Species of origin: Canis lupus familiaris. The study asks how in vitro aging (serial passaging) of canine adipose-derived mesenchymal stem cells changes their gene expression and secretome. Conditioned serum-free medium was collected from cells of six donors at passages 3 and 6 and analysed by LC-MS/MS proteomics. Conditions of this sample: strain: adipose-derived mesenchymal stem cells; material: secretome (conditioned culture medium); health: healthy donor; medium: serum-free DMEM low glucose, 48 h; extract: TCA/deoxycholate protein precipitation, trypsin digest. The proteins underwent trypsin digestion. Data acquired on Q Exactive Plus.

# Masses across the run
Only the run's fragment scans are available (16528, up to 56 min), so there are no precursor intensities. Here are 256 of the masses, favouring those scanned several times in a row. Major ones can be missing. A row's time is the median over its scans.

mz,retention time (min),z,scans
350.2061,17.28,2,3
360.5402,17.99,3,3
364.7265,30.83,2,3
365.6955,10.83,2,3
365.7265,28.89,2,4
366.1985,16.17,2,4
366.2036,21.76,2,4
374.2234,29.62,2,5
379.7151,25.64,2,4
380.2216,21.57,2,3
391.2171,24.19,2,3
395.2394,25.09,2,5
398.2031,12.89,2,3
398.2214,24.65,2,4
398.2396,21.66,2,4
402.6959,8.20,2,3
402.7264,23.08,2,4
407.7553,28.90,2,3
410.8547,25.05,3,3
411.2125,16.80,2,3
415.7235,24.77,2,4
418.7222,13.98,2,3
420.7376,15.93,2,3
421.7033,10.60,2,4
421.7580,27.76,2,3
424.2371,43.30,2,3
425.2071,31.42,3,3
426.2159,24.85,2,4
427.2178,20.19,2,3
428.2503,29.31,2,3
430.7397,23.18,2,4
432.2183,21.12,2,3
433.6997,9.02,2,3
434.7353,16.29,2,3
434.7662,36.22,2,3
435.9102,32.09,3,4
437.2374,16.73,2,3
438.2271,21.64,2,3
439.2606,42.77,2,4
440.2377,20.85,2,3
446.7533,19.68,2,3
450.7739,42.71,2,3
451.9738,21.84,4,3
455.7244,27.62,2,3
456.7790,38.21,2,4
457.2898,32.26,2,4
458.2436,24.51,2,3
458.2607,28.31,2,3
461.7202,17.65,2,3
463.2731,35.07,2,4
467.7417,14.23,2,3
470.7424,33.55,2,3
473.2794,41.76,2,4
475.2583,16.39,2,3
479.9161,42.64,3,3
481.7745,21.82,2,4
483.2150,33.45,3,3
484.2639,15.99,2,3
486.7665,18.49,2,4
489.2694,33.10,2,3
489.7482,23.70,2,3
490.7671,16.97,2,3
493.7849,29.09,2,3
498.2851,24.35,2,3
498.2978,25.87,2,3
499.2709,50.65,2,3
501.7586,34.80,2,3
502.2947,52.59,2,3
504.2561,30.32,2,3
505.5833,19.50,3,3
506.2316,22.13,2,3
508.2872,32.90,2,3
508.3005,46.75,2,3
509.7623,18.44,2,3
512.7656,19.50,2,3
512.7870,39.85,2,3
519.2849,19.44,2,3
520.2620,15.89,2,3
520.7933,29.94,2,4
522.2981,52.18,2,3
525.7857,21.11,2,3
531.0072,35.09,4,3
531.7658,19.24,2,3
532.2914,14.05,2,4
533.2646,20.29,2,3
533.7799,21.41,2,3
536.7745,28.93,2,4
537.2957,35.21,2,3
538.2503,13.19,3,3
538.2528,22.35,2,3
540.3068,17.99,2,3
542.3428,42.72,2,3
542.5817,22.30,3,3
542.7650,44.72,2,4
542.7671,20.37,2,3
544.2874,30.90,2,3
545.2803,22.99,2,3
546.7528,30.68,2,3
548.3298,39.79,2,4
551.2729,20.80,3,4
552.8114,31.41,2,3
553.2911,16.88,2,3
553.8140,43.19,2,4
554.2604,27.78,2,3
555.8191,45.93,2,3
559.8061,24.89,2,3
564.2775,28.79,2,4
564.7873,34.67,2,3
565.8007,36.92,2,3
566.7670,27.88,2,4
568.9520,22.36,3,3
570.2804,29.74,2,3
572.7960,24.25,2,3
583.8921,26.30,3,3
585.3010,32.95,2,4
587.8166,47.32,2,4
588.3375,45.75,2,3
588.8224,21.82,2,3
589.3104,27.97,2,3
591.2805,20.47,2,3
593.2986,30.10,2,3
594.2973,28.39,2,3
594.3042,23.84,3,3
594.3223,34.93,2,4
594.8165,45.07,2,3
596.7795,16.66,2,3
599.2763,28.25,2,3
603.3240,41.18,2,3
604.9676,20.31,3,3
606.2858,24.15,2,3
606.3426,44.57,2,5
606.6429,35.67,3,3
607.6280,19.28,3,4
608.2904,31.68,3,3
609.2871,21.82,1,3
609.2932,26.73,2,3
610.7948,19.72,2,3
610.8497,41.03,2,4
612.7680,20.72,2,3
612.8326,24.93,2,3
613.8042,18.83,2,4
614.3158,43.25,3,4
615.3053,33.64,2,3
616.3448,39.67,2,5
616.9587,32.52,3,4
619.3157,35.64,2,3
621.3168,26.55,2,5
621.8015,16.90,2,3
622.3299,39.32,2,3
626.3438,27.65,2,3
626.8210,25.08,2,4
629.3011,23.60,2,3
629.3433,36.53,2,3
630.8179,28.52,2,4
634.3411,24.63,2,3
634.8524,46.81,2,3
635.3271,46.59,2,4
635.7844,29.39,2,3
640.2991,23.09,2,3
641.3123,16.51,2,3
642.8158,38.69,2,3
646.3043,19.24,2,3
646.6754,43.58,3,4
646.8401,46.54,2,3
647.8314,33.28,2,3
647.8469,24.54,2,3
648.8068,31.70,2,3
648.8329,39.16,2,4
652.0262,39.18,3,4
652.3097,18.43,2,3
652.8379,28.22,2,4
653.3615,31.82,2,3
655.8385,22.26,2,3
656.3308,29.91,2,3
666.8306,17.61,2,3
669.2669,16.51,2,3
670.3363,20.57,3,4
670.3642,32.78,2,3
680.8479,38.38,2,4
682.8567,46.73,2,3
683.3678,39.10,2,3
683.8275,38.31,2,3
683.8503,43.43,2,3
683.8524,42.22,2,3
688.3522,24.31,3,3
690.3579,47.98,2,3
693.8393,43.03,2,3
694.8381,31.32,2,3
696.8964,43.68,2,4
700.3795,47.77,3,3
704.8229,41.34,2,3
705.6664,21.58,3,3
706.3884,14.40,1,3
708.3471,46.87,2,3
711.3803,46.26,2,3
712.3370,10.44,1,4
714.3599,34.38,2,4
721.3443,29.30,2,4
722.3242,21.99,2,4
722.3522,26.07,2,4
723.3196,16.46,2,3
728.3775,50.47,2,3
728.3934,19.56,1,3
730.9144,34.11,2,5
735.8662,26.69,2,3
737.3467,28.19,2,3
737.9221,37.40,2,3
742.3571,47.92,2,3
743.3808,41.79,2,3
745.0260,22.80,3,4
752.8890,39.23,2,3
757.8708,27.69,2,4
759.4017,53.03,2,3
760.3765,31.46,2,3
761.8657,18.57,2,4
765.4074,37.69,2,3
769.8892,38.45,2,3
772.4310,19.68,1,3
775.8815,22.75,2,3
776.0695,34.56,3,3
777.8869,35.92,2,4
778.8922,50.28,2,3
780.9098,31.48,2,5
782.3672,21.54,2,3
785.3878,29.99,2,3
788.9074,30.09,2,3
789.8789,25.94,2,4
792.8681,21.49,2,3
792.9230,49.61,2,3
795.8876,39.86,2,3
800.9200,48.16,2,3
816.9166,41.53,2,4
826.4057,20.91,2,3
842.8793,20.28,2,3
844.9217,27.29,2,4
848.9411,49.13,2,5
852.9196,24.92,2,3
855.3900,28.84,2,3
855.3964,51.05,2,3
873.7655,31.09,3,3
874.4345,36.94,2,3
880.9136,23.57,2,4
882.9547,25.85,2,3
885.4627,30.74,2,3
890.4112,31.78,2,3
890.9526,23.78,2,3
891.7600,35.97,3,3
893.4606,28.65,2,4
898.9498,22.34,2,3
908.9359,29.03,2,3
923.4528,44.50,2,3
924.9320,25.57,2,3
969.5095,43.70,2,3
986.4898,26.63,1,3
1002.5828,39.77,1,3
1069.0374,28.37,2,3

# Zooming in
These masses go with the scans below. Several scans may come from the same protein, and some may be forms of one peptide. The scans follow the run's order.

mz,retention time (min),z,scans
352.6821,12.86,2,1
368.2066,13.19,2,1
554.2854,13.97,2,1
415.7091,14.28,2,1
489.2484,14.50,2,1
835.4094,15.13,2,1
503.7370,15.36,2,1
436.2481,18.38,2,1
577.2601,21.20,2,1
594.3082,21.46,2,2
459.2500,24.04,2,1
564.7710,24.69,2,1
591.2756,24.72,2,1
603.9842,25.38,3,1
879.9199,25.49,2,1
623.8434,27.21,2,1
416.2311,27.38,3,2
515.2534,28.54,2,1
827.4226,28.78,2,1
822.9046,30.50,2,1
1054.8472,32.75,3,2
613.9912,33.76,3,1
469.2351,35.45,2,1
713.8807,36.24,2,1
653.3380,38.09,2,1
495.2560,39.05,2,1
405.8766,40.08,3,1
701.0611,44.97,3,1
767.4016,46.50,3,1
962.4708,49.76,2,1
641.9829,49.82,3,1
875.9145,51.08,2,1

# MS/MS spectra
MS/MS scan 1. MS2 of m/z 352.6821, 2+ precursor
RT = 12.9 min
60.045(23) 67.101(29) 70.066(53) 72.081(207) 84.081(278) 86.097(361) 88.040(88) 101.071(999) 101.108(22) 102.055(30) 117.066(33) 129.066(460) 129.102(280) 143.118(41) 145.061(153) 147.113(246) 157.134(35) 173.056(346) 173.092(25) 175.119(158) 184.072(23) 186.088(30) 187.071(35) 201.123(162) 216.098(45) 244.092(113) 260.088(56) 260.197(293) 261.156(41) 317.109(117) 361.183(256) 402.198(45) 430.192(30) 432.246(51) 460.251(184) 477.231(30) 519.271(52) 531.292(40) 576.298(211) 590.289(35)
First choice: GAGSGDLK
Confidence: 98%
Other possibilities: none in contention
Protein: Filamin A (FLNA, A0A8C0TBZ3)
Fragment matches: y1 at 147.113, y2 at 260.197, y4 at 432.246, y6 at 576.298, b2 at 129.066, b3 at 186.088, y1-H2O at 129.102, a2 at 101.071, int GS-CO at 117.066, int GS at 145.061, int GD at 173.056, int AGS at 216.098, int SGD at 260.088, int GSGD at 317.109, S immonium at 60.045, K-NH3 immonium at 84.081, L/I immonium at 86.097, D immonium at 88.040, K immonium at 101.108

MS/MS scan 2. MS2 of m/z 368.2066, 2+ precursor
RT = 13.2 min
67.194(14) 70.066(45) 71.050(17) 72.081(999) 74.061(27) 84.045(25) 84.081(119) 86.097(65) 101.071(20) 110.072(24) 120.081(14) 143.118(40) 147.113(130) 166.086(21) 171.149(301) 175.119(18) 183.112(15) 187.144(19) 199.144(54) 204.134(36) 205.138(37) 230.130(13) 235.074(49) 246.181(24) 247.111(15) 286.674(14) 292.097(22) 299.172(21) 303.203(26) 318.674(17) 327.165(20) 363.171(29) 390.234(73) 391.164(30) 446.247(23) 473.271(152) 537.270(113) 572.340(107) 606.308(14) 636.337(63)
First choice: VVM(ox)SGVK
Confidence: 99%
Other possibilities: none in contention
Protein: Lysyl oxidase homolog (LOXL2, A0A8I3NSB7)
Fragment matches: y1 at 147.113, y2 at 246.181, y3 at 303.203, y4 at 390.234, y5 at 537.270, y6 at 636.337, y6(2+) at 318.674, b2 at 199.144, y5-CH4SO at 473.271, y6-CH4SO at 572.340, y6-CH4SO(2+) at 286.674, a2 at 171.149, int M(ox)S at 235.074, int VM(ox) at 247.111, int M(ox)SG at 292.097, int VM(ox)SG at 391.164, V immonium at 72.081, K-NH3 immonium at 84.081

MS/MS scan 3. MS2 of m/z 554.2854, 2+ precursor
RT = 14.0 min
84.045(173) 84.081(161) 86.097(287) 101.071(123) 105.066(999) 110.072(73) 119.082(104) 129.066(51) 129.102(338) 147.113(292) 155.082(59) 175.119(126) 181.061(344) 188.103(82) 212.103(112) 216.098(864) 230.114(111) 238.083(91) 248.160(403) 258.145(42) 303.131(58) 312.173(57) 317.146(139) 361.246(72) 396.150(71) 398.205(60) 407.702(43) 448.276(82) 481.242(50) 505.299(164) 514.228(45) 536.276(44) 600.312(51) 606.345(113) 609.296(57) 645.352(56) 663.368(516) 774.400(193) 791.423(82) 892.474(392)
First choice: SQTQGTGSITK
Confidence: 99%
Other possibilities: none in contention
Protein: Prelamin-A/C (LMNA, A0A8C0TCD0)
Fragment matches: y1 at 147.113, y2 at 248.160, y3 at 361.246, y4 at 448.276, y5 at 505.299, y6 at 606.345, y7 at 663.368, y8 at 791.423, y9 at 892.474, b2 at 216.098, b3 at 317.146, y1-H2O at 129.102, y7-H2O at 645.352, y8-NH3 at 774.400, a2 at 188.103, int QT-H2O at 212.103, int QT at 230.114, int GSI at 258.145, int GTGS at 303.131, Q-NH3 immonium at 84.045, K-NH3 immonium at 84.081, L/I immonium at 86.097, Q immonium at 101.071

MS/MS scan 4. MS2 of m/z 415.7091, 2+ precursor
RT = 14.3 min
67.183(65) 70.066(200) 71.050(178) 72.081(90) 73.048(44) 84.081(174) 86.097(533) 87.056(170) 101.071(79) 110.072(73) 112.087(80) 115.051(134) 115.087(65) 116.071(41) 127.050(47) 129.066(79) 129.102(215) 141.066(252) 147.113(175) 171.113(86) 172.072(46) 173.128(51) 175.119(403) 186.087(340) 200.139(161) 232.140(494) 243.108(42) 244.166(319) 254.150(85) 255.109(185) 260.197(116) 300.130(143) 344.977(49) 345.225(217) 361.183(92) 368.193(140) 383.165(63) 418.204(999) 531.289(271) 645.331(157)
First choice: GGANIGEGR
Confidence: 99%
Other possibilities: none in contention
Protein: Lysyl oxidase homolog (LOXL2, A0A8I3NSB7)
Fragment matches: y1 at 175.119, y2 at 232.140, y3 at 361.183, y4 at 418.204, y5 at 531.289, y6 at 645.331, b2 at 115.051, b3 at 186.087, b4 at 300.130, a2 at 87.056, int GA-CO at 101.071, int GA at 129.066, int IG at 171.113, int GAN at 243.108, L/I immonium at 86.097, R-NH3 immonium at 112.087

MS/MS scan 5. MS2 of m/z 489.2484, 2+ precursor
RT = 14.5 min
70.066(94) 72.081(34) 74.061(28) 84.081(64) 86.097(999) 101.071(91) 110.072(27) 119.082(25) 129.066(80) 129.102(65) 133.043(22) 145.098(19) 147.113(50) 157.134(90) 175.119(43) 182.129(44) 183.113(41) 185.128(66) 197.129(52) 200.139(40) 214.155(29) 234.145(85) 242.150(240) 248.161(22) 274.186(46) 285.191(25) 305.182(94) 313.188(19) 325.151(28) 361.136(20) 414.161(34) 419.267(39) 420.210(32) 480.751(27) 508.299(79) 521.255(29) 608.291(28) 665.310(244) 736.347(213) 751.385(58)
First choice: GALAGSTDASK
Confidence: 99%
Other possibilities: none in contention
Protein: Filamin A (FLNA, A0A8C0TBZ3)
Fragment matches: y1 at 147.113, y2 at 234.145, y3 at 305.182, y4 at 420.210, y5 at 521.255, y6 at 608.291, y7 at 665.310, y8 at 736.347, b2 at 129.066, b3 at 242.150, b4 at 313.188, y1-H2O at 129.102, a2 at 101.071, a3 at 214.155, a4 at 285.191, int AL-CO at 157.134, int AL at 185.128, int GSTD at 361.136, T immonium at 74.061, K-NH3 immonium at 84.081, L/I immonium at 86.097

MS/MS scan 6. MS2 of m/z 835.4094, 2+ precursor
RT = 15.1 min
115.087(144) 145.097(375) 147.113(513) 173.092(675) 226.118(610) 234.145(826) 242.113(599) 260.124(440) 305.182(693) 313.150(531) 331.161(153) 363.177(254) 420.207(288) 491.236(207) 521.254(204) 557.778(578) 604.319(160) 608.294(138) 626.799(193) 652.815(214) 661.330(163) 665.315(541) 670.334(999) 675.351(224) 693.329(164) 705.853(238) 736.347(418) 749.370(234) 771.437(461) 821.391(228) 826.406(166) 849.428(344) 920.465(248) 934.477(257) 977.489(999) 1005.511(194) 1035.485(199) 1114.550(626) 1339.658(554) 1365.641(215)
Compared with scan 5, this peptide measures about 692.32 Da heavier. The peaks in common include that scan's y1, y2, y3, y4, y5, y6, y7 and y8. Shifted by that mass: that scan's b2 to 821.391 (b9 here), b3 to 934.477 (b10 here), b4 to 1005.511 (b11 here).
First choice: TASAPQHGALAGSTDASK
Confidence: 99%
Other possibilities: none in contention
Protein: Filamin A (FLNA, A0A8C0TBZ3)
Fragment matches: y1 at 147.113, y2 at 234.145, y3 at 305.182, y4 at 420.207, y5 at 521.254, y6 at 608.294, y7 at 665.315, y8 at 736.347, y9 at 849.428, y10 at 920.465, y11 at 977.489, y12 at 1114.550, y12(2+) at 557.778, y14 at 1339.658, y14(2+) at 670.334, y15(2+) at 705.853, y16(2+) at 749.370, b2 at 173.092, b3 at 260.124, b4 at 331.161, b7 at 693.329, b9 at 821.391, b10 at 934.477, b11 at 1005.511, b15 at 1365.641, y14-H2O(2+) at 661.330, b3-H2O at 242.113, b4-H2O at 313.150, a2 at 145.097, precursor-H2O(2+) at 826.406, int PQ at 226.118, int PQH at 363.177, int PQHGA at 491.236, int PQHGAL at 604.319

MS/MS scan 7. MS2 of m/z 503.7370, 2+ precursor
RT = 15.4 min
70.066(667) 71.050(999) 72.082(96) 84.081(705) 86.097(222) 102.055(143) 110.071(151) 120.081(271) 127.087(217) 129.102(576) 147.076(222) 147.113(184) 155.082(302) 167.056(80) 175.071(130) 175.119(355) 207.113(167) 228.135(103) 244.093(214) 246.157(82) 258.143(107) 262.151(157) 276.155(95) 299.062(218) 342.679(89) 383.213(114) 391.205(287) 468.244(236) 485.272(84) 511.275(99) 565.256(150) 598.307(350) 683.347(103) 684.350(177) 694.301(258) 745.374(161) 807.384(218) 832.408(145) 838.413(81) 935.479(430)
First choice: SSSFSQHAR
Confidence: 99%
Other possibilities: none in contention
Protein: Prelamin-A/C (LMNA, A0A8C0TCD0)
Fragment matches: y1 at 175.119, y2 at 246.157, y3 at 383.213, y4 at 511.275, y5 at 598.307, y6 at 745.374, y7 at 832.408, b2 at 175.071, b3-H2O at 244.093, a2 at 147.076, H immonium at 110.071, F immonium at 120.081

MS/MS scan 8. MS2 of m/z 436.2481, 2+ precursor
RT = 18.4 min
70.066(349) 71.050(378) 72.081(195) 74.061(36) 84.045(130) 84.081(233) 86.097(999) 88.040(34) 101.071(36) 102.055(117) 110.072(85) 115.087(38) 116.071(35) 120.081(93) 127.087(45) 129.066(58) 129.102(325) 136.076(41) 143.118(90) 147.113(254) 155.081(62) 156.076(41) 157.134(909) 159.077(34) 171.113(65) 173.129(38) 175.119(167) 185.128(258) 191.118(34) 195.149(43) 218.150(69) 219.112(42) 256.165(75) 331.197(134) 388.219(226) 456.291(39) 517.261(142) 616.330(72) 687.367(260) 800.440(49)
First choice: AIAVEGPSK
Confidence: 99%
Other possibilities: none in contention
Protein: Filamin A (FLNA, A0A8C0TBZ3)
Fragment matches: y1 at 147.113, y3 at 331.197, y4 at 388.219, y5 at 517.261, y6 at 616.330, y7 at 687.367, b2 at 185.128, b3 at 256.165, y1-H2O at 129.102, a2 at 157.134, int GP-CO at 127.087, int AV-CO at 143.118, int GP at 155.081, int AV at 171.113, P immonium at 70.066, V immonium at 72.081, E-H2O immonium at 84.045, K-NH3 immonium at 84.081, L/I immonium at 86.097, E immonium at 102.055

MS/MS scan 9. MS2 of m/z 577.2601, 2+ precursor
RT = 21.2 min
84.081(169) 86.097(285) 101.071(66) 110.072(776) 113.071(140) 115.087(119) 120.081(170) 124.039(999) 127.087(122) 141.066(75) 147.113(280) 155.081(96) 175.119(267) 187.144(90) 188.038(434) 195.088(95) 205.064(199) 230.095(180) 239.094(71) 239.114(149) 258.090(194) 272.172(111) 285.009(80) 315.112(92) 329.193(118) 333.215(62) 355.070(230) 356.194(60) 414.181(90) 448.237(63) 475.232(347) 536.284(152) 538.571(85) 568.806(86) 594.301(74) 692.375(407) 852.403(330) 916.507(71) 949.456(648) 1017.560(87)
First choice: GM(ox)PC(cam)GVYTPR
Confidence: 99%
Other possibilities: none in contention
Protein: Insulin-like growth factor-binding protein 4 (RAPGEFL1, A0A8C0NGH5)
Fragment matches: y1 at 175.119, y2 at 272.172, y4 at 536.284, y6 at 692.375, y7 at 852.403, y8 at 949.456, y8(2+) at 475.232, b2 at 205.064, y3-NH3 at 356.194, b2-CH4SO at 141.066, int PC(cam)G at 315.112, int PC(cam)GV at 414.181
Likely interfering peptide: HTLNQIDSVK/2 at m/z 577.81, with y1 at 147.113, b2 at 239.114, y3 at 333.215, y4 at 448.237, b5 at 594.301, y8 at 916.507, y9 at 1017.560

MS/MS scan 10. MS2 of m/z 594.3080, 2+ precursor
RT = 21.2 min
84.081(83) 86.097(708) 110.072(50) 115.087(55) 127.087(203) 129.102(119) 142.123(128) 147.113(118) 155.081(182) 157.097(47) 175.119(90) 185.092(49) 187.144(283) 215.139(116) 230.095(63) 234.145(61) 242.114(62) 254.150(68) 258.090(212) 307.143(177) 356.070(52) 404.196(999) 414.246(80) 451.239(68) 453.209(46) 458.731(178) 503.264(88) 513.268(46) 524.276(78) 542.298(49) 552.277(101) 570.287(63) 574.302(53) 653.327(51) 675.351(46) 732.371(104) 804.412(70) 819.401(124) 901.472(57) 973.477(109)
First choice: ITGPSGTAVPC(cam)K
Confidence: 99%
Other possibilities: none in contention
Protein: Filamin A (FLNA, A0A8C0TBZ3)
Fragment matches: y1 at 147.113, y2 at 307.143, y3 at 404.196, y4 at 503.264, y5 at 574.302, y6 at 675.351, y7 at 732.371, y8 at 819.401, y9(2+) at 458.731, y10 at 973.477, b2 at 215.139, b6 at 513.268, y1-H2O at 129.102, b3-H2O at 254.150, a2 at 187.144, int GP-CO at 127.087, int GP at 155.081, int PS-CO at 157.097, int PS at 185.092, int PC(cam)-CO at 230.095, int GPS at 242.114, int PC(cam) at 258.090, K-NH3 immonium at 84.081, L/I immonium at 86.097

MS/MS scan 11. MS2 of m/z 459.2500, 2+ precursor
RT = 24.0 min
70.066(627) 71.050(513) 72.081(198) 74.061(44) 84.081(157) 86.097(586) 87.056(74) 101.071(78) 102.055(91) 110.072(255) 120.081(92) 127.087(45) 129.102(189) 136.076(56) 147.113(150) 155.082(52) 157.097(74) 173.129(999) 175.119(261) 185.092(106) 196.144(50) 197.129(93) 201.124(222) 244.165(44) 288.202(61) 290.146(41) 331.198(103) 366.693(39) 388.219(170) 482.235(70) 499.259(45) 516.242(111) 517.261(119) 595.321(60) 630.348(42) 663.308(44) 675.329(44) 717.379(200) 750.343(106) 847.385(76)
First choice: SLSIEGPSK
Confidence: 99%
Other possibilities: none in contention
Protein: Filamin A (FLNA, A0A8C0TBZ3)
Fragment matches: y1 at 147.113, y3 at 331.198, y4 at 388.219, y5 at 517.261, y6 at 630.348, y7 at 717.379, b2 at 201.124, y1-H2O at 129.102, a2 at 173.129, int GP-CO at 127.087, int GP at 155.082, int PS-CO at 157.097, int PS at 185.092, P immonium at 70.066, K-NH3 immonium at 84.081, L/I immonium at 86.097, E immonium at 102.055

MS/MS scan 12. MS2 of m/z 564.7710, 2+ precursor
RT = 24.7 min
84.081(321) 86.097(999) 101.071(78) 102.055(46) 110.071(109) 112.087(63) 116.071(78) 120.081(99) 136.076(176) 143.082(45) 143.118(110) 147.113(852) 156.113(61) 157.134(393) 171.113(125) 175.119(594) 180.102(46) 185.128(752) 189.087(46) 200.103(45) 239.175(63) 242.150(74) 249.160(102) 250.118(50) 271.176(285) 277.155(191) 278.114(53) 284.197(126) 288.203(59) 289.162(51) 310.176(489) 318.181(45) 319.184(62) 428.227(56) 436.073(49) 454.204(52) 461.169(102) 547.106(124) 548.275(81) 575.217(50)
First choice: no reliable match

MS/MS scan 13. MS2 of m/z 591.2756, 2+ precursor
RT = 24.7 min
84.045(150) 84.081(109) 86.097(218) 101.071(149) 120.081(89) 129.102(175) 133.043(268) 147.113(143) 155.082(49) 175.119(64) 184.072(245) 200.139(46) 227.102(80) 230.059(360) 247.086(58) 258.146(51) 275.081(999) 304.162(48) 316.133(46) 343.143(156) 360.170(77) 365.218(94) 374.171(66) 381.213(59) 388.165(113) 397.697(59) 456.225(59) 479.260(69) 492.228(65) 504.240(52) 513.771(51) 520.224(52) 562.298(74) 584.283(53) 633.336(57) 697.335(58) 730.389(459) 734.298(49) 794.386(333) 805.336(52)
First choice: C(cam)NIPAM(ox)GFQK
Confidence: 99%
Other possibilities: none in contention
Protein: Lysyl oxidase homolog (LOXL2, A0A8I3NSB7)
Fragment matches: y1 at 147.113, y4 at 479.260, y6 at 697.335, y7 at 794.386, y7(2+) at 397.697, b2 at 275.081, b3 at 388.165, y1-H2O at 129.102, y2-NH3 at 258.146, y5-CH4SO at 562.298, y6-CH4SO at 633.336, y7-CH4SO at 730.389, a1 at 133.043, a2 at 247.086, a3 at 360.170, int PAM(ox) at 316.133, int PAM(ox)GF at 520.224, Q-NH3 immonium at 84.045, K-NH3 immonium at 84.081, L/I immonium at 86.097, Q immonium at 101.071, F immonium at 120.081

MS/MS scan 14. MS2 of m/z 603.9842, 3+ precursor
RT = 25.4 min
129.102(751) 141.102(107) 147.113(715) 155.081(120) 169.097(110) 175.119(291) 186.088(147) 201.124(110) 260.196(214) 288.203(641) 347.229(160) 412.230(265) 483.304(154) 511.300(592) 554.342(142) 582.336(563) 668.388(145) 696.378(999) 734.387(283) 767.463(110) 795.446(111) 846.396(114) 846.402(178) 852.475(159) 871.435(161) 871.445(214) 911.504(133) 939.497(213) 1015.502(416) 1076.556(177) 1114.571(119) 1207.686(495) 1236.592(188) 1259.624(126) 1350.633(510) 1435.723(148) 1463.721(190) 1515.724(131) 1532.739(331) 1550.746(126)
First choice: RAPSVANVGSHC(cam)NLSLK
Confidence: 99%
Other possibilities: none in contention
Protein: Filamin A (FLNA, A0A8C0TBZ3)
Fragment matches: y1 at 147.113, y2 at 260.196, y3 at 347.229, y6 at 734.387, y7 at 871.445, y9 at 1015.502, y10 at 1114.571, b4 at 412.230, b5 at 511.300, b6 at 582.336, b7 at 696.378, b8 at 795.446, b9 at 852.475, b10 at 939.497, b11 at 1076.556, b12 at 1236.592, b13 at 1350.633, b14 at 1463.721, b15 at 1550.746, y1-H2O at 129.102, b15-H2O at 1532.739, a5 at 483.304, a6 at 554.342, a7 at 668.388, a10 at 911.504, a14 at 1435.723, int AP-CO at 141.102, int AP at 169.097, int AN at 186.088, int LS at 201.124

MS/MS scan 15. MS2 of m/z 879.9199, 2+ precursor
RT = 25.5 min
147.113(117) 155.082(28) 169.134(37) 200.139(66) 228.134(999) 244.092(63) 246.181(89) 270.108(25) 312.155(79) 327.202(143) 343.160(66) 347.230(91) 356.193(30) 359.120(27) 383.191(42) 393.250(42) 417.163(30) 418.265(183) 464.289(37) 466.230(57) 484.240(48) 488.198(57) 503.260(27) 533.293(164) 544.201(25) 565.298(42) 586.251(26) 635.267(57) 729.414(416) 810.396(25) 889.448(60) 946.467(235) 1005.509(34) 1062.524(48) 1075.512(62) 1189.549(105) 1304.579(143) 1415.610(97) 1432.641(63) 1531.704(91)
First choice: VQVQDNEGC(cam)PVDATVK
Confidence: 99%
Other possibilities: none in contention
Protein: Filamin A (FLNA, A0A8C0TBZ3)
Fragment matches: y1 at 147.113, y2 at 246.181, y3 at 347.230, y4 at 418.265, y5 at 533.293, y7 at 729.414, y8 at 889.448, y9 at 946.467, y10 at 1075.512, y11 at 1189.549, y12 at 1304.579, y13 at 1432.641, y14 at 1531.704, b2 at 228.134, b3 at 327.202, y13-NH3 at 1415.610, a2 at 200.139, int QD at 244.092, int PVD at 312.155, int VQD at 343.160, int QVQ at 356.193, int DNE at 359.120, int PVDA at 383.191, int PVDAT at 484.240

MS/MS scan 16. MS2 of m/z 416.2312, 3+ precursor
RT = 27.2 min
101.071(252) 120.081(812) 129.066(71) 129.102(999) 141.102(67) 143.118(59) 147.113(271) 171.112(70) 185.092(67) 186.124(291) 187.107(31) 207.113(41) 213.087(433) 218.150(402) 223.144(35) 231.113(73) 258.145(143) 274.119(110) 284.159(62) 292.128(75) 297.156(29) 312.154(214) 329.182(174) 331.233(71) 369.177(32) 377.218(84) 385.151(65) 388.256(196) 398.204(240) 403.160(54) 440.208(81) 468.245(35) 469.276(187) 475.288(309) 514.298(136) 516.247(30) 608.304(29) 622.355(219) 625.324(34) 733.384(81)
First choice: GKPDVQFSGLAK
Confidence: 99%
Other possibilities: none in contention
Protein: Filamin A (FLNA, A0A8C0TBZ3)
Fragment matches: y1 at 147.113, y2 at 218.150, y3 at 331.233, y4 at 388.256, y5 at 475.288, y6 at 622.355, b2 at 186.124, b4 at 398.204, b6 at 625.324, y1-H2O at 129.102, y7-NH3 at 733.384, b6-NH3 at 608.304, int GL-CO at 143.118, int GL at 171.112, int PD-CO at 185.092, int PD at 213.087, int SGL at 258.145, int FSG-H2O at 274.119, int FSG at 292.128, int PDV at 312.154, int SGLA at 329.182, Q immonium at 101.071, F immonium at 120.081

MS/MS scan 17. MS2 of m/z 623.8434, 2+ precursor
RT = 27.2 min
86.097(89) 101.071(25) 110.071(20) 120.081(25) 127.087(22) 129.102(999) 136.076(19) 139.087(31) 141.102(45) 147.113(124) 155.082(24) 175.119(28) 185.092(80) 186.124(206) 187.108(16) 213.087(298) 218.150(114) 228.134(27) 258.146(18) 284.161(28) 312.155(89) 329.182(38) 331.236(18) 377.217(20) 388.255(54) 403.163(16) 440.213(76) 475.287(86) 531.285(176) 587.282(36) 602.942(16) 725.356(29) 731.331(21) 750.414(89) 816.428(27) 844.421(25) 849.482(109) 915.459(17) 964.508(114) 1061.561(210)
The same neutral mass as scan 16, at another charge and at about the same time. The peaks in common include scan 16's b2, y1, y2, y3, y4 and y5.
First choice: GKPDVQFSGLAK
Confidence: 99%
Other possibilities: none in contention
Protein: Filamin A (FLNA, A0A8C0TBZ3)
Fragment matches: y1 at 147.113, y2 at 218.150, y3 at 331.236, y4 at 388.255, y5 at 475.287, y7 at 750.414, y8 at 849.482, y9 at 964.508, y10 at 1061.561, y10(2+) at 531.285, b2 at 186.124, y1-H2O at 129.102, int PD-CO at 185.092, int PD at 213.087, int VQ at 228.134, int SGL at 258.146, int PDV at 312.155, int SGLA at 329.182, int PDVQ at 440.213, int PDVQF at 587.282, L/I immonium at 86.097, Q immonium at 101.071, F immonium at 120.081

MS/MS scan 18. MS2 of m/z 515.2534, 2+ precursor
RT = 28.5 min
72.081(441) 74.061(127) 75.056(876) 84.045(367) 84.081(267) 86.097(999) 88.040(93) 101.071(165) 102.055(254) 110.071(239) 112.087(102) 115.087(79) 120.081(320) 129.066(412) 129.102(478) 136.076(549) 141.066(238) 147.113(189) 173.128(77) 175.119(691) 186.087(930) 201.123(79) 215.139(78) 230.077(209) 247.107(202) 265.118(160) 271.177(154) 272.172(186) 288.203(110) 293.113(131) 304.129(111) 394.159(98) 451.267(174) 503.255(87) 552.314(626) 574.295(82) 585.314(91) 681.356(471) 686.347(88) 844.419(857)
First choice: GQYETYLR
Confidence: 99%
Other possibilities: none in contention
Protein: Acid ceramidase (ASAH1, A0A8C0NVC1)
Fragment matches: y1 at 175.119, y2 at 288.203, y3 at 451.267, y4 at 552.314, y5 at 681.356, y6 at 844.419, b2 at 186.087, y2-NH3 at 271.177, int TY-H2O at 247.107, int TY at 265.118, int YE at 293.113, int YET at 394.159, T immonium at 74.061, E-H2O immonium at 84.045, L/I immonium at 86.097, Q immonium at 101.071, E immonium at 102.055, R-NH3 immonium at 112.087, Y immonium at 136.076

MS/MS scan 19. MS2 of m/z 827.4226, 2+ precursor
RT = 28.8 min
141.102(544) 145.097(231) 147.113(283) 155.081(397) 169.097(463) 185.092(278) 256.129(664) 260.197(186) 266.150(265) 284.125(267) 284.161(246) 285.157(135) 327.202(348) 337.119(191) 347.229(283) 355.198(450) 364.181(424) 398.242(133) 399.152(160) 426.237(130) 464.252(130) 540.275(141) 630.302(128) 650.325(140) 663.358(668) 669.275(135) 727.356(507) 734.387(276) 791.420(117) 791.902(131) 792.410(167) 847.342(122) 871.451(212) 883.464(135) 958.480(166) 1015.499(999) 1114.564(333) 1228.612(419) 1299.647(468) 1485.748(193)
Relative to scan 14, the neutral mass is about 156.10 Da lighter. Shared peaks include that scan's y1, y2, y3, y6, y7, y9 and y10. Shifted by that mass: scan 14's b4 to 256.129 (b3 here), b5 to 355.198 (b4 here), b6 to 426.237 (b5 here), b7 to 540.275 (b6 here).
First choice: APSVANVGSHC(cam)NLSLK
Confidence: 99%
Other possibilities: none in contention
Protein: Filamin A (FLNA, A0A8C0TBZ3)
Fragment matches: y1 at 147.113, y2 at 260.197, y3 at 347.229, y6 at 734.387, y7 at 871.451, y8 at 958.480, y9 at 1015.499, y10 at 1114.564, y11 at 1228.612, y12 at 1299.647, y12(2+) at 650.325, y14 at 1485.748, y15(2+) at 791.902, b2 at 169.097, b3 at 256.129, b4 at 355.198, b5 at 426.237, b6 at 540.275, a2 at 141.102, a4 at 327.202, a5 at 398.242, int PS at 185.092, int PSV-H2O at 266.150, int PSV at 284.161, int VAN at 285.157, y15(2+)+i at 792.410

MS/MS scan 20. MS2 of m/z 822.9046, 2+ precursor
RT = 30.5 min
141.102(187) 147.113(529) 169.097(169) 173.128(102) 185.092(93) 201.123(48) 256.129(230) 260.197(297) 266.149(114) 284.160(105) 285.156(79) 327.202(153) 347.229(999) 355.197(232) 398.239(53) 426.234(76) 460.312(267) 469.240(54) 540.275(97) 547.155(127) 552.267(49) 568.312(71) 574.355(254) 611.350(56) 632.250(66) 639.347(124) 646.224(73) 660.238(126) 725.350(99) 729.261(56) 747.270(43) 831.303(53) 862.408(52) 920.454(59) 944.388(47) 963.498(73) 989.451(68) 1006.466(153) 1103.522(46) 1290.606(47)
Against scan 19, the neutral mass is about 9.04 Da lighter. Shared peaks include scan 19's b2, b3, b4, b5, b6, y1, y2 and y3. Moved by the same mass: scan 19's y6 to 725.350, y7 to 862.408, y9 to 1006.466, y12 to 1290.606.
First choice: APSVANVGSHC(triox)NLSLK
Confidence: 90%
Other possibilities: none in contention
Protein: Filamin A (FLNA, A0A8C0TBZ3)
Fragment matches: y1 at 147.113, y2 at 260.197, y3 at 347.229, y4 at 460.312, y5 at 574.355, y6 at 725.350, y7 at 862.408, y9 at 1006.466, y12 at 1290.606, b2 at 169.097, b3 at 256.129, b4 at 355.197, b5 at 426.234, b6 at 540.275, b7 at 639.347, b10 at 920.454, a2 at 141.102, a4 at 327.202, a5 at 398.239, a7 at 611.350, int LS-CO at 173.128, int PS at 185.092, int LS at 201.123, int PSV-H2O at 266.149, int PSV at 284.160, int VAN at 285.156, int PSVAN at 469.240, int PSVANV at 568.312

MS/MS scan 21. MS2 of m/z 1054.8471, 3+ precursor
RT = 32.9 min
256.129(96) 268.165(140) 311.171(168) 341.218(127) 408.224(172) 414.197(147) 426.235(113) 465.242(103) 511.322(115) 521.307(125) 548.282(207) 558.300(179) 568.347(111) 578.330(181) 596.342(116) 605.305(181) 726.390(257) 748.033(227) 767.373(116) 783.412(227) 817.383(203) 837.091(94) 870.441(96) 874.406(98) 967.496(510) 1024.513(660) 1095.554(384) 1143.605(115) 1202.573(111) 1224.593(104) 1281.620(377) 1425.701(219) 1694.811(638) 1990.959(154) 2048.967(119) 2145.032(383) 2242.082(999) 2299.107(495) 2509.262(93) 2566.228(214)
First choice: unidentified

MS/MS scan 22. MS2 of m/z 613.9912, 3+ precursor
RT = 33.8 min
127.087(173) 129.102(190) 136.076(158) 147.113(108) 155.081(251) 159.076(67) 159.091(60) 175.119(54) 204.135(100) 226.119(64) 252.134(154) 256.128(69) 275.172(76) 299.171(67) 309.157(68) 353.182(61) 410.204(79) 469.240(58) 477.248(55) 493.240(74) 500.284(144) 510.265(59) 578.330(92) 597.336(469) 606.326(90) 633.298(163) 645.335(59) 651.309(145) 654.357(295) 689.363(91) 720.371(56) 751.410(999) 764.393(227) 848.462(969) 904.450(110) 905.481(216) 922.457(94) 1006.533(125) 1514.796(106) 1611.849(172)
First choice: unidentified

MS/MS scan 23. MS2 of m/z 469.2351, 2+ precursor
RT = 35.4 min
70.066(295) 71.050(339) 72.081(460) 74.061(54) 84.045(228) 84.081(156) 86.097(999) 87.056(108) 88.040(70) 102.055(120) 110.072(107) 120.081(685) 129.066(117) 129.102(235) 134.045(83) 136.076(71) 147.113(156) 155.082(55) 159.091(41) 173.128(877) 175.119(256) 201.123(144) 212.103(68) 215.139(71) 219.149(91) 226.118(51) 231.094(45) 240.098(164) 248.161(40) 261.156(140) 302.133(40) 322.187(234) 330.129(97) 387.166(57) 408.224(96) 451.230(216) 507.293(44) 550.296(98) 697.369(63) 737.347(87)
First choice: SLDDVFNK
Confidence: 99%
Other possibilities: none in contention
Protein: Neudesin (NENF, A0A8C0RUJ6)
Fragment matches: y1 at 147.113, y2 at 261.156, y3 at 408.224, y4 at 507.293, y6 at 737.347, b2 at 201.123, y1-H2O at 129.102, a2 at 173.128, int DDV at 330.129, V immonium at 72.081, K-NH3 immonium at 84.081, L/I immonium at 86.097, N immonium at 87.056, D immonium at 88.040, F immonium at 120.081

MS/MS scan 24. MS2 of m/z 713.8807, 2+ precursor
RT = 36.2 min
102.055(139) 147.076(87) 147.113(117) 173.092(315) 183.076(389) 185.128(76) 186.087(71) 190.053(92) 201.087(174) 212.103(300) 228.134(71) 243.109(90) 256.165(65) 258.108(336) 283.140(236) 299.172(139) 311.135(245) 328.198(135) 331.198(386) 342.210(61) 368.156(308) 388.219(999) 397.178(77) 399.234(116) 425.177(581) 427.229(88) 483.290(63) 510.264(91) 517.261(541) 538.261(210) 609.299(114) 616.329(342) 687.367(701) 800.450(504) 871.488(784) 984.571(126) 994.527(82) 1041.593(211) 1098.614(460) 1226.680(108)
Against scan 8, the neutral mass is about 555.27 Da heavier. The peaks in common include that scan's y1, y3, y4, y5, y6 and y7.
First choice: EAGAGGLAIAVEGPSK
Confidence: 99%
Other possibilities: none in contention
Protein: Filamin A (FLNA, A0A8C0TBZ3)
Fragment matches: y1 at 147.113, y3 at 331.198, y4 at 388.219, y5 at 517.261, y6 at 616.329, y7 at 687.367, y8 at 800.450, y9 at 871.488, y10 at 984.571, y11 at 1041.593, y12 at 1098.614, y14 at 1226.680, b2 at 201.087, b3 at 258.108, b2-H2O at 183.076, b4-H2O at 311.135, b5-H2O at 368.156, b6-H2O at 425.177, b7-H2O at 538.261, b8-H2O at 609.299, a1 at 102.055, a2 at 173.092, int LA at 185.128, int GAG at 186.087, int GGL at 228.134, int GAGG at 243.109, int AIA at 256.165, int AGGL at 299.172

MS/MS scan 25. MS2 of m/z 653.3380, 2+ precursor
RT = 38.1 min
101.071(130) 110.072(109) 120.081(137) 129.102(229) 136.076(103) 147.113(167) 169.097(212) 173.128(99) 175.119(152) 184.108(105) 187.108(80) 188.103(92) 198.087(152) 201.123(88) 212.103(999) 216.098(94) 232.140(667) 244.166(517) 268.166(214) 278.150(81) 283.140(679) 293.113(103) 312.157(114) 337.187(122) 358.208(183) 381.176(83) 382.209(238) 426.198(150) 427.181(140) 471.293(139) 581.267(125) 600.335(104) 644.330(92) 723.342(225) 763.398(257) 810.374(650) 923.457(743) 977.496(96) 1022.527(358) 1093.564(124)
First choice: QSLDVYELNPK
Confidence: 99%
Other possibilities: none in contention
Protein: Acid ceramidase (ASAH1, A0A8C0NVC1)
Fragment matches: y1 at 147.113, y2 at 244.166, y3 at 358.208, y4 at 471.293, y5 at 600.335, y6 at 763.398, y8 at 977.496, b2 at 216.098, y1-H2O at 129.102, b2-H2O at 198.087, b3-NH3 at 312.157, b4-H2O at 426.198, b4-NH3 at 427.181, a1 at 101.071, a2 at 188.103, precursor-H2O(2+) at 644.330, Y immonium at 136.076

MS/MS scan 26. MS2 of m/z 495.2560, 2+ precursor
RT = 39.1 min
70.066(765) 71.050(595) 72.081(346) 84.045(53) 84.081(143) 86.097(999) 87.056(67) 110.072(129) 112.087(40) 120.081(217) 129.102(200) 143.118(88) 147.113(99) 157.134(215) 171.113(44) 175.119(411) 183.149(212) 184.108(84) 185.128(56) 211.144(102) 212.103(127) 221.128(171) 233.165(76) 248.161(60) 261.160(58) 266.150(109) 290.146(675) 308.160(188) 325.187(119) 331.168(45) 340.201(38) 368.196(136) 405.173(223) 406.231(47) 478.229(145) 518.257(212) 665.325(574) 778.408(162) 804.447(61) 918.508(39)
First choice: NPLFLDDR
Confidence: 99%
Other possibilities: none in contention
Protein: Acid ceramidase (ASAH1, A0A8C0NVC1)
Fragment matches: y1 at 175.119, y2 at 290.146, y3 at 405.173, y4 at 518.257, y5 at 665.325, y6 at 778.408, b2 at 212.103, b3 at 325.187, b3-NH3 at 308.160, a1 at 87.056, a2 at 184.108, int PL-CO at 183.149, int PL at 211.144, int LF-CO at 233.165, int LF at 261.160, P immonium at 70.066, L/I immonium at 86.097, R-NH3 immonium at 112.087, F immonium at 120.081

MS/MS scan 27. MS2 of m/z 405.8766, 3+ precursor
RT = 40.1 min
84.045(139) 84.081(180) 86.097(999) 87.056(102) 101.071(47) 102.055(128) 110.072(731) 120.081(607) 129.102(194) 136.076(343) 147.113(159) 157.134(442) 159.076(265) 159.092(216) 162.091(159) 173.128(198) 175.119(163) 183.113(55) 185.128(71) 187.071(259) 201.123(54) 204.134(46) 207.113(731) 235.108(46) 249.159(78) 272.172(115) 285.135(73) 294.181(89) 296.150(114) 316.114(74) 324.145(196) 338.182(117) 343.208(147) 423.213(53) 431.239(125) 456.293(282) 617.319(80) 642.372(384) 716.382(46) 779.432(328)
First choice: ALGEEVWHFK
Confidence: 99%
Other possibilities: none in contention
Protein: Neural cell adhesion molecule 1 (NCAM1, A0A8P0NFI9)
Fragment matches: y1 at 147.113, y2 at 294.181, y3 at 431.239, y4 at 617.319, y5 at 716.382, y6(2+) at 423.213, b2 at 185.128, y1-H2O at 129.102, a2 at 157.134, int GE-CO at 159.076, int GE at 187.071, int HF at 285.135, int WH-CO at 296.150, int GEE at 316.114, int WH at 324.145, E-H2O immonium at 84.045, K-NH3 immonium at 84.081, L/I immonium at 86.097, E immonium at 102.055, H immonium at 110.072, F immonium at 120.081, W immonium at 159.092

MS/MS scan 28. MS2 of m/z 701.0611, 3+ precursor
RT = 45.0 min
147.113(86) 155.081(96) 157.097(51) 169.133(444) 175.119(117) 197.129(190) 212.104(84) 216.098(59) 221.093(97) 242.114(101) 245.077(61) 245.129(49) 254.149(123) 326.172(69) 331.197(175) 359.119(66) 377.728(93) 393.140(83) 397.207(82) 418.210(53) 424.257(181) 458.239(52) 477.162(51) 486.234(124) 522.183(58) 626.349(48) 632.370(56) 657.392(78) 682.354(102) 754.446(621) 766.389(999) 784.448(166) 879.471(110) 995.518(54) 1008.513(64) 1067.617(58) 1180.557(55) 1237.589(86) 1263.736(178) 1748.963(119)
First choice: GVPVPGSPFPVEALPPTKPSK
Confidence: 90%
Other possibilities: none in contention
Protein: Filamin A (FLNA, A0A8C0TBZ3)
Fragment matches: y1 at 147.113, y3 at 331.197, y6 at 657.392, y7 at 754.446, y7(2+) at 377.728, y10 at 1067.617, y12 at 1263.736, y12(2+) at 632.370, y17 at 1748.963, b2 at 157.097, b3 at 254.149, int PGS at 242.114, int PVE at 326.172, int PVEA at 397.207, int PPTK at 424.257, int PGSPF at 486.234

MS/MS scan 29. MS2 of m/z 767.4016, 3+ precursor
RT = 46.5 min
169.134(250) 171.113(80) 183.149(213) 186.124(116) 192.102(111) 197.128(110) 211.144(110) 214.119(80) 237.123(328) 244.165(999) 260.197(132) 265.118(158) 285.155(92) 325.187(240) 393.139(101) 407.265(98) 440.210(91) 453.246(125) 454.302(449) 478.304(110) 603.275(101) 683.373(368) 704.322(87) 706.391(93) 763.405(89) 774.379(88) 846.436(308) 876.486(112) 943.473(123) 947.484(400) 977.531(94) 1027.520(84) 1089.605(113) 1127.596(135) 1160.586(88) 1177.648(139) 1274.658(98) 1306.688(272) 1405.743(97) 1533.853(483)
First choice: YTPVQQGPVGINVTYGGDPIPK
Confidence: 90%
Other possibilities: none in contention
Protein: Filamin A (FLNA, A0A8C0TBZ3)
Fragment matches: y2 at 244.165, y4 at 454.302, y7 at 683.373, y8 at 846.436, y9 at 947.484, y11 at 1160.586, b2 at 265.118, b7 at 774.379, b10 at 1027.520, a2 at 237.123, int PV-CO at 169.134, int GI at 171.113, int PI-CO at 183.149, int NV-CO at 186.124, int PV at 197.128, int PI at 211.144, int NV at 214.119, int GIN at 285.155, int PVQ at 325.187, int YGGD at 393.139, int PVQQ at 453.246
Likely interfering peptide: KVESLQEEIAFLK/2 at m/z 767.43, with y2 at 260.197, y3 at 407.265, y4 at 478.304, b8 at 943.473, y8 at 977.531, b10 at 1127.596, y10 at 1177.648, b11 at 1274.658, y11 at 1306.688

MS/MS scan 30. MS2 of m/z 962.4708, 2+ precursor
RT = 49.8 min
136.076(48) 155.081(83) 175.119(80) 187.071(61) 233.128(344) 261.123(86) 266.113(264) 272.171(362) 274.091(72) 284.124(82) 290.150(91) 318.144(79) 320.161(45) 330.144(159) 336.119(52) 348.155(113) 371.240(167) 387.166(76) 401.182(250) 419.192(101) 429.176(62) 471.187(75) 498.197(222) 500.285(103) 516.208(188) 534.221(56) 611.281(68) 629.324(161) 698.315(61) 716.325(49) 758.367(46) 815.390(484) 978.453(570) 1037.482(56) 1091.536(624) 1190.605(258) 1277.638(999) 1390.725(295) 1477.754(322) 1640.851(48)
First choice: EGPYSISVLYGEEEVPR
Confidence: 99%
Other possibilities: none in contention
Protein: Filamin A (FLNA, A0A8C0TBZ3)
Fragment matches: y1 at 175.119, y2 at 272.171, y3 at 371.240, y4 at 500.285, y5 at 629.324, y6 at 758.367, y7 at 815.390, y8 at 978.453, y9 at 1091.536, y10 at 1190.605, y11 at 1277.638, y12 at 1390.725, y13 at 1477.754, b2 at 187.071, b3 at 284.124, b5 at 534.221, b3-H2O at 266.113, b4-H2O at 429.176, b5-H2O at 516.208, b7-H2O at 716.325, int GP at 155.081, int PY-CO at 233.128, int PY at 261.123, int GPY at 318.144, int PYS-H2O at 330.144, int PYS at 348.155, Y immonium at 136.076

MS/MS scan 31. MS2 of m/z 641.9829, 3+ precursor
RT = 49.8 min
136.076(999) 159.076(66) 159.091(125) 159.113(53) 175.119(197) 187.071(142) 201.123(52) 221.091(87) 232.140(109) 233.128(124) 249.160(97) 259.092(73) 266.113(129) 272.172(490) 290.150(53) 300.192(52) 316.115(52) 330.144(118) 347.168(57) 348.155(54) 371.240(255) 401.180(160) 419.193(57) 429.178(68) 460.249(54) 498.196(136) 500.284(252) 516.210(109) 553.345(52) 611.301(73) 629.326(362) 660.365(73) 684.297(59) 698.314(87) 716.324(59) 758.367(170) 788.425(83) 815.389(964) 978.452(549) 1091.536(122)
Same neutral mass as scan 30, at another charge and at about the same time. The peaks in common include scan 30's y2, y3, y4, y5, y6, y7, y8 and y9.
First choice: EGPYSISVLYGEEEVPR
Confidence: 99%
Other possibilities: none in contention
Protein: Filamin A (FLNA, A0A8C0TBZ3)
Fragment matches: y1 at 175.119, y2 at 272.172, y3 at 371.240, y4 at 500.284, y5 at 629.326, y6 at 758.367, y7 at 815.389, y8 at 978.452, y9 at 1091.536, b2 at 187.071, b3-H2O at 266.113, b4-H2O at 429.178, b5-H2O at 516.210, b7-H2O at 716.324, a2 at 159.076, int SI at 201.123, int YG at 221.091, int EE at 259.092, int ISV at 300.192, int GEE at 316.115, int PYS-H2O at 330.144, int PYS at 348.155, Y immonium at 136.076

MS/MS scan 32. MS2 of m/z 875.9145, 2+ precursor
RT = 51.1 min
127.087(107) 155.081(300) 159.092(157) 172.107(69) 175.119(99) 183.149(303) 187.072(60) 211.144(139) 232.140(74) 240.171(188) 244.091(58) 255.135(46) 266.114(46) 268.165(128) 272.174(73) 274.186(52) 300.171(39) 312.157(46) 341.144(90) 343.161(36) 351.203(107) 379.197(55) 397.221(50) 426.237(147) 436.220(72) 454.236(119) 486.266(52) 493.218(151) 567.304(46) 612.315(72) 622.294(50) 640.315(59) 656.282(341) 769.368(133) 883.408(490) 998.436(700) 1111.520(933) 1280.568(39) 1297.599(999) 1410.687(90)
First choice: GEGPIWLDNIYC(cam)TGR
Confidence: 99%
Other possibilities: none in contention
Protein: Lysyl oxidase homolog (LOXL2, A0A8I3NSB7)
Fragment matches: y1 at 175.119, y2 at 232.140, y4 at 493.218, y5 at 656.282, y6 at 769.368, y7 at 883.408, y8 at 998.436, y9 at 1111.520, y10 at 1297.599, y11 at 1410.687, b2 at 187.072, b3 at 244.091, b4 at 341.144, b6 at 640.315, y10-NH3 at 1280.568, b5-H2O at 436.220, b6-H2O at 622.294, a6 at 612.315, int GP-CO at 127.087, int GP at 155.081, int PI-CO at 183.149, int PI at 211.144, int GPI at 268.165, int IW-CO at 272.174, int IW at 300.171, int LDN at 343.161, int PIW at 397.221, W immonium at 159.092

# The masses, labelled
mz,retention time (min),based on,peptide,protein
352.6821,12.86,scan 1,GAGSGDLK,FLNA
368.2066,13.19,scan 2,VVM(ox)SGVK,LOXL2
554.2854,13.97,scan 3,SQTQGTGSITK,LMNA
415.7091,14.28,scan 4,GGANIGEGR,LOXL2
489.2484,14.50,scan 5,GALAGSTDASK,FLNA
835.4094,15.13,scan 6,TASAPQHGALAGSTDASK,FLNA
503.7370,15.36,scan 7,SSSFSQHAR,LMNA
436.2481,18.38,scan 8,AIAVEGPSK,FLNA
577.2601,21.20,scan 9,GM(ox)PC(cam)GVYTPR,RAPGEFL1
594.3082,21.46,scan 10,ITGPSGTAVPC(cam)K,FLNA
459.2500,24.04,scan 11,SLSIEGPSK,FLNA
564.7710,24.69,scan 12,not assigned,-
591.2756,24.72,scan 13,C(cam)NIPAM(ox)GFQK,LOXL2
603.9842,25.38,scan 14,RAPSVANVGSHC(cam)NLSLK,FLNA
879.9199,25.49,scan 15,VQVQDNEGC(cam)PVDATVK,FLNA
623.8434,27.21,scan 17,GKPDVQFSGLAK,FLNA
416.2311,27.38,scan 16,GKPDVQFSGLAK,FLNA
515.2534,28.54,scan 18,GQYETYLR,ASAH1
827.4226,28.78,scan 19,APSVANVGSHC(cam)NLSLK,FLNA
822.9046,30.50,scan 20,APSVANVGSHC(triox)NLSLK,FLNA
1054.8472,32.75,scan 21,not assigned,-
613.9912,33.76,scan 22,not assigned,-
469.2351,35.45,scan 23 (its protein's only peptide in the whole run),SLDDVFNK,NENF (rests on one peptide)
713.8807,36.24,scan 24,EAGAGGLAIAVEGPSK,FLNA
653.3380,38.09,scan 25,QSLDVYELNPK,ASAH1
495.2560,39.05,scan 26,NPLFLDDR,ASAH1
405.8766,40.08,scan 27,ALGEEVWHFK,NCAM1
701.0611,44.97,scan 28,GVPVPGSPFPVEALPPTKPSK,FLNA
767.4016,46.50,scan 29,YTPVQQGPVGINVTYGGDPIPK,FLNA
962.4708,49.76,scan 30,EGPYSISVLYGEEEVPR,FLNA
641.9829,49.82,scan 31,EGPYSISVLYGEEEVPR,FLNA
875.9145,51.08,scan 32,GEGPIWLDNIYC(cam)TGR,LOXL2

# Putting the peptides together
- Scans 1, 5, 6, 8, 10, 11, 14, 15, 16, 17, 19, 20, 24, 28, 29, 30 and 31: 14 peptides of Filamin A (FLNA, A0A8C0TBZ3). These scans cover residues 509-516, 709-724, 905-916, 937-958, 1008-1019, 1049-1069, 1516-1532, 2081-2089, 2149-2165, 2265-2280 and 2541-2558 of its 2646 residues.
- Scans 2, 4, 13 and 32: 4 peptides of Lysyl oxidase homolog (LOXL2, A0A8I3NSB7). These scans cover residues 117-131, 330-338, 424-433 and 504-510 of its 786 residues.
- Scans 3 and 7: 2 peptides of Prelamin-A/C (LMNA, A0A8C0TCD0). These scans cover residues 407-417 and 428-436 of its 665 residues.
- Scans 18, 25 and 26: 3 peptides of Acid ceramidase (ASAH1, A0A8C0NVC1). These scans cover residues 300-310, 326-333 and 379-386 of its 395 residues.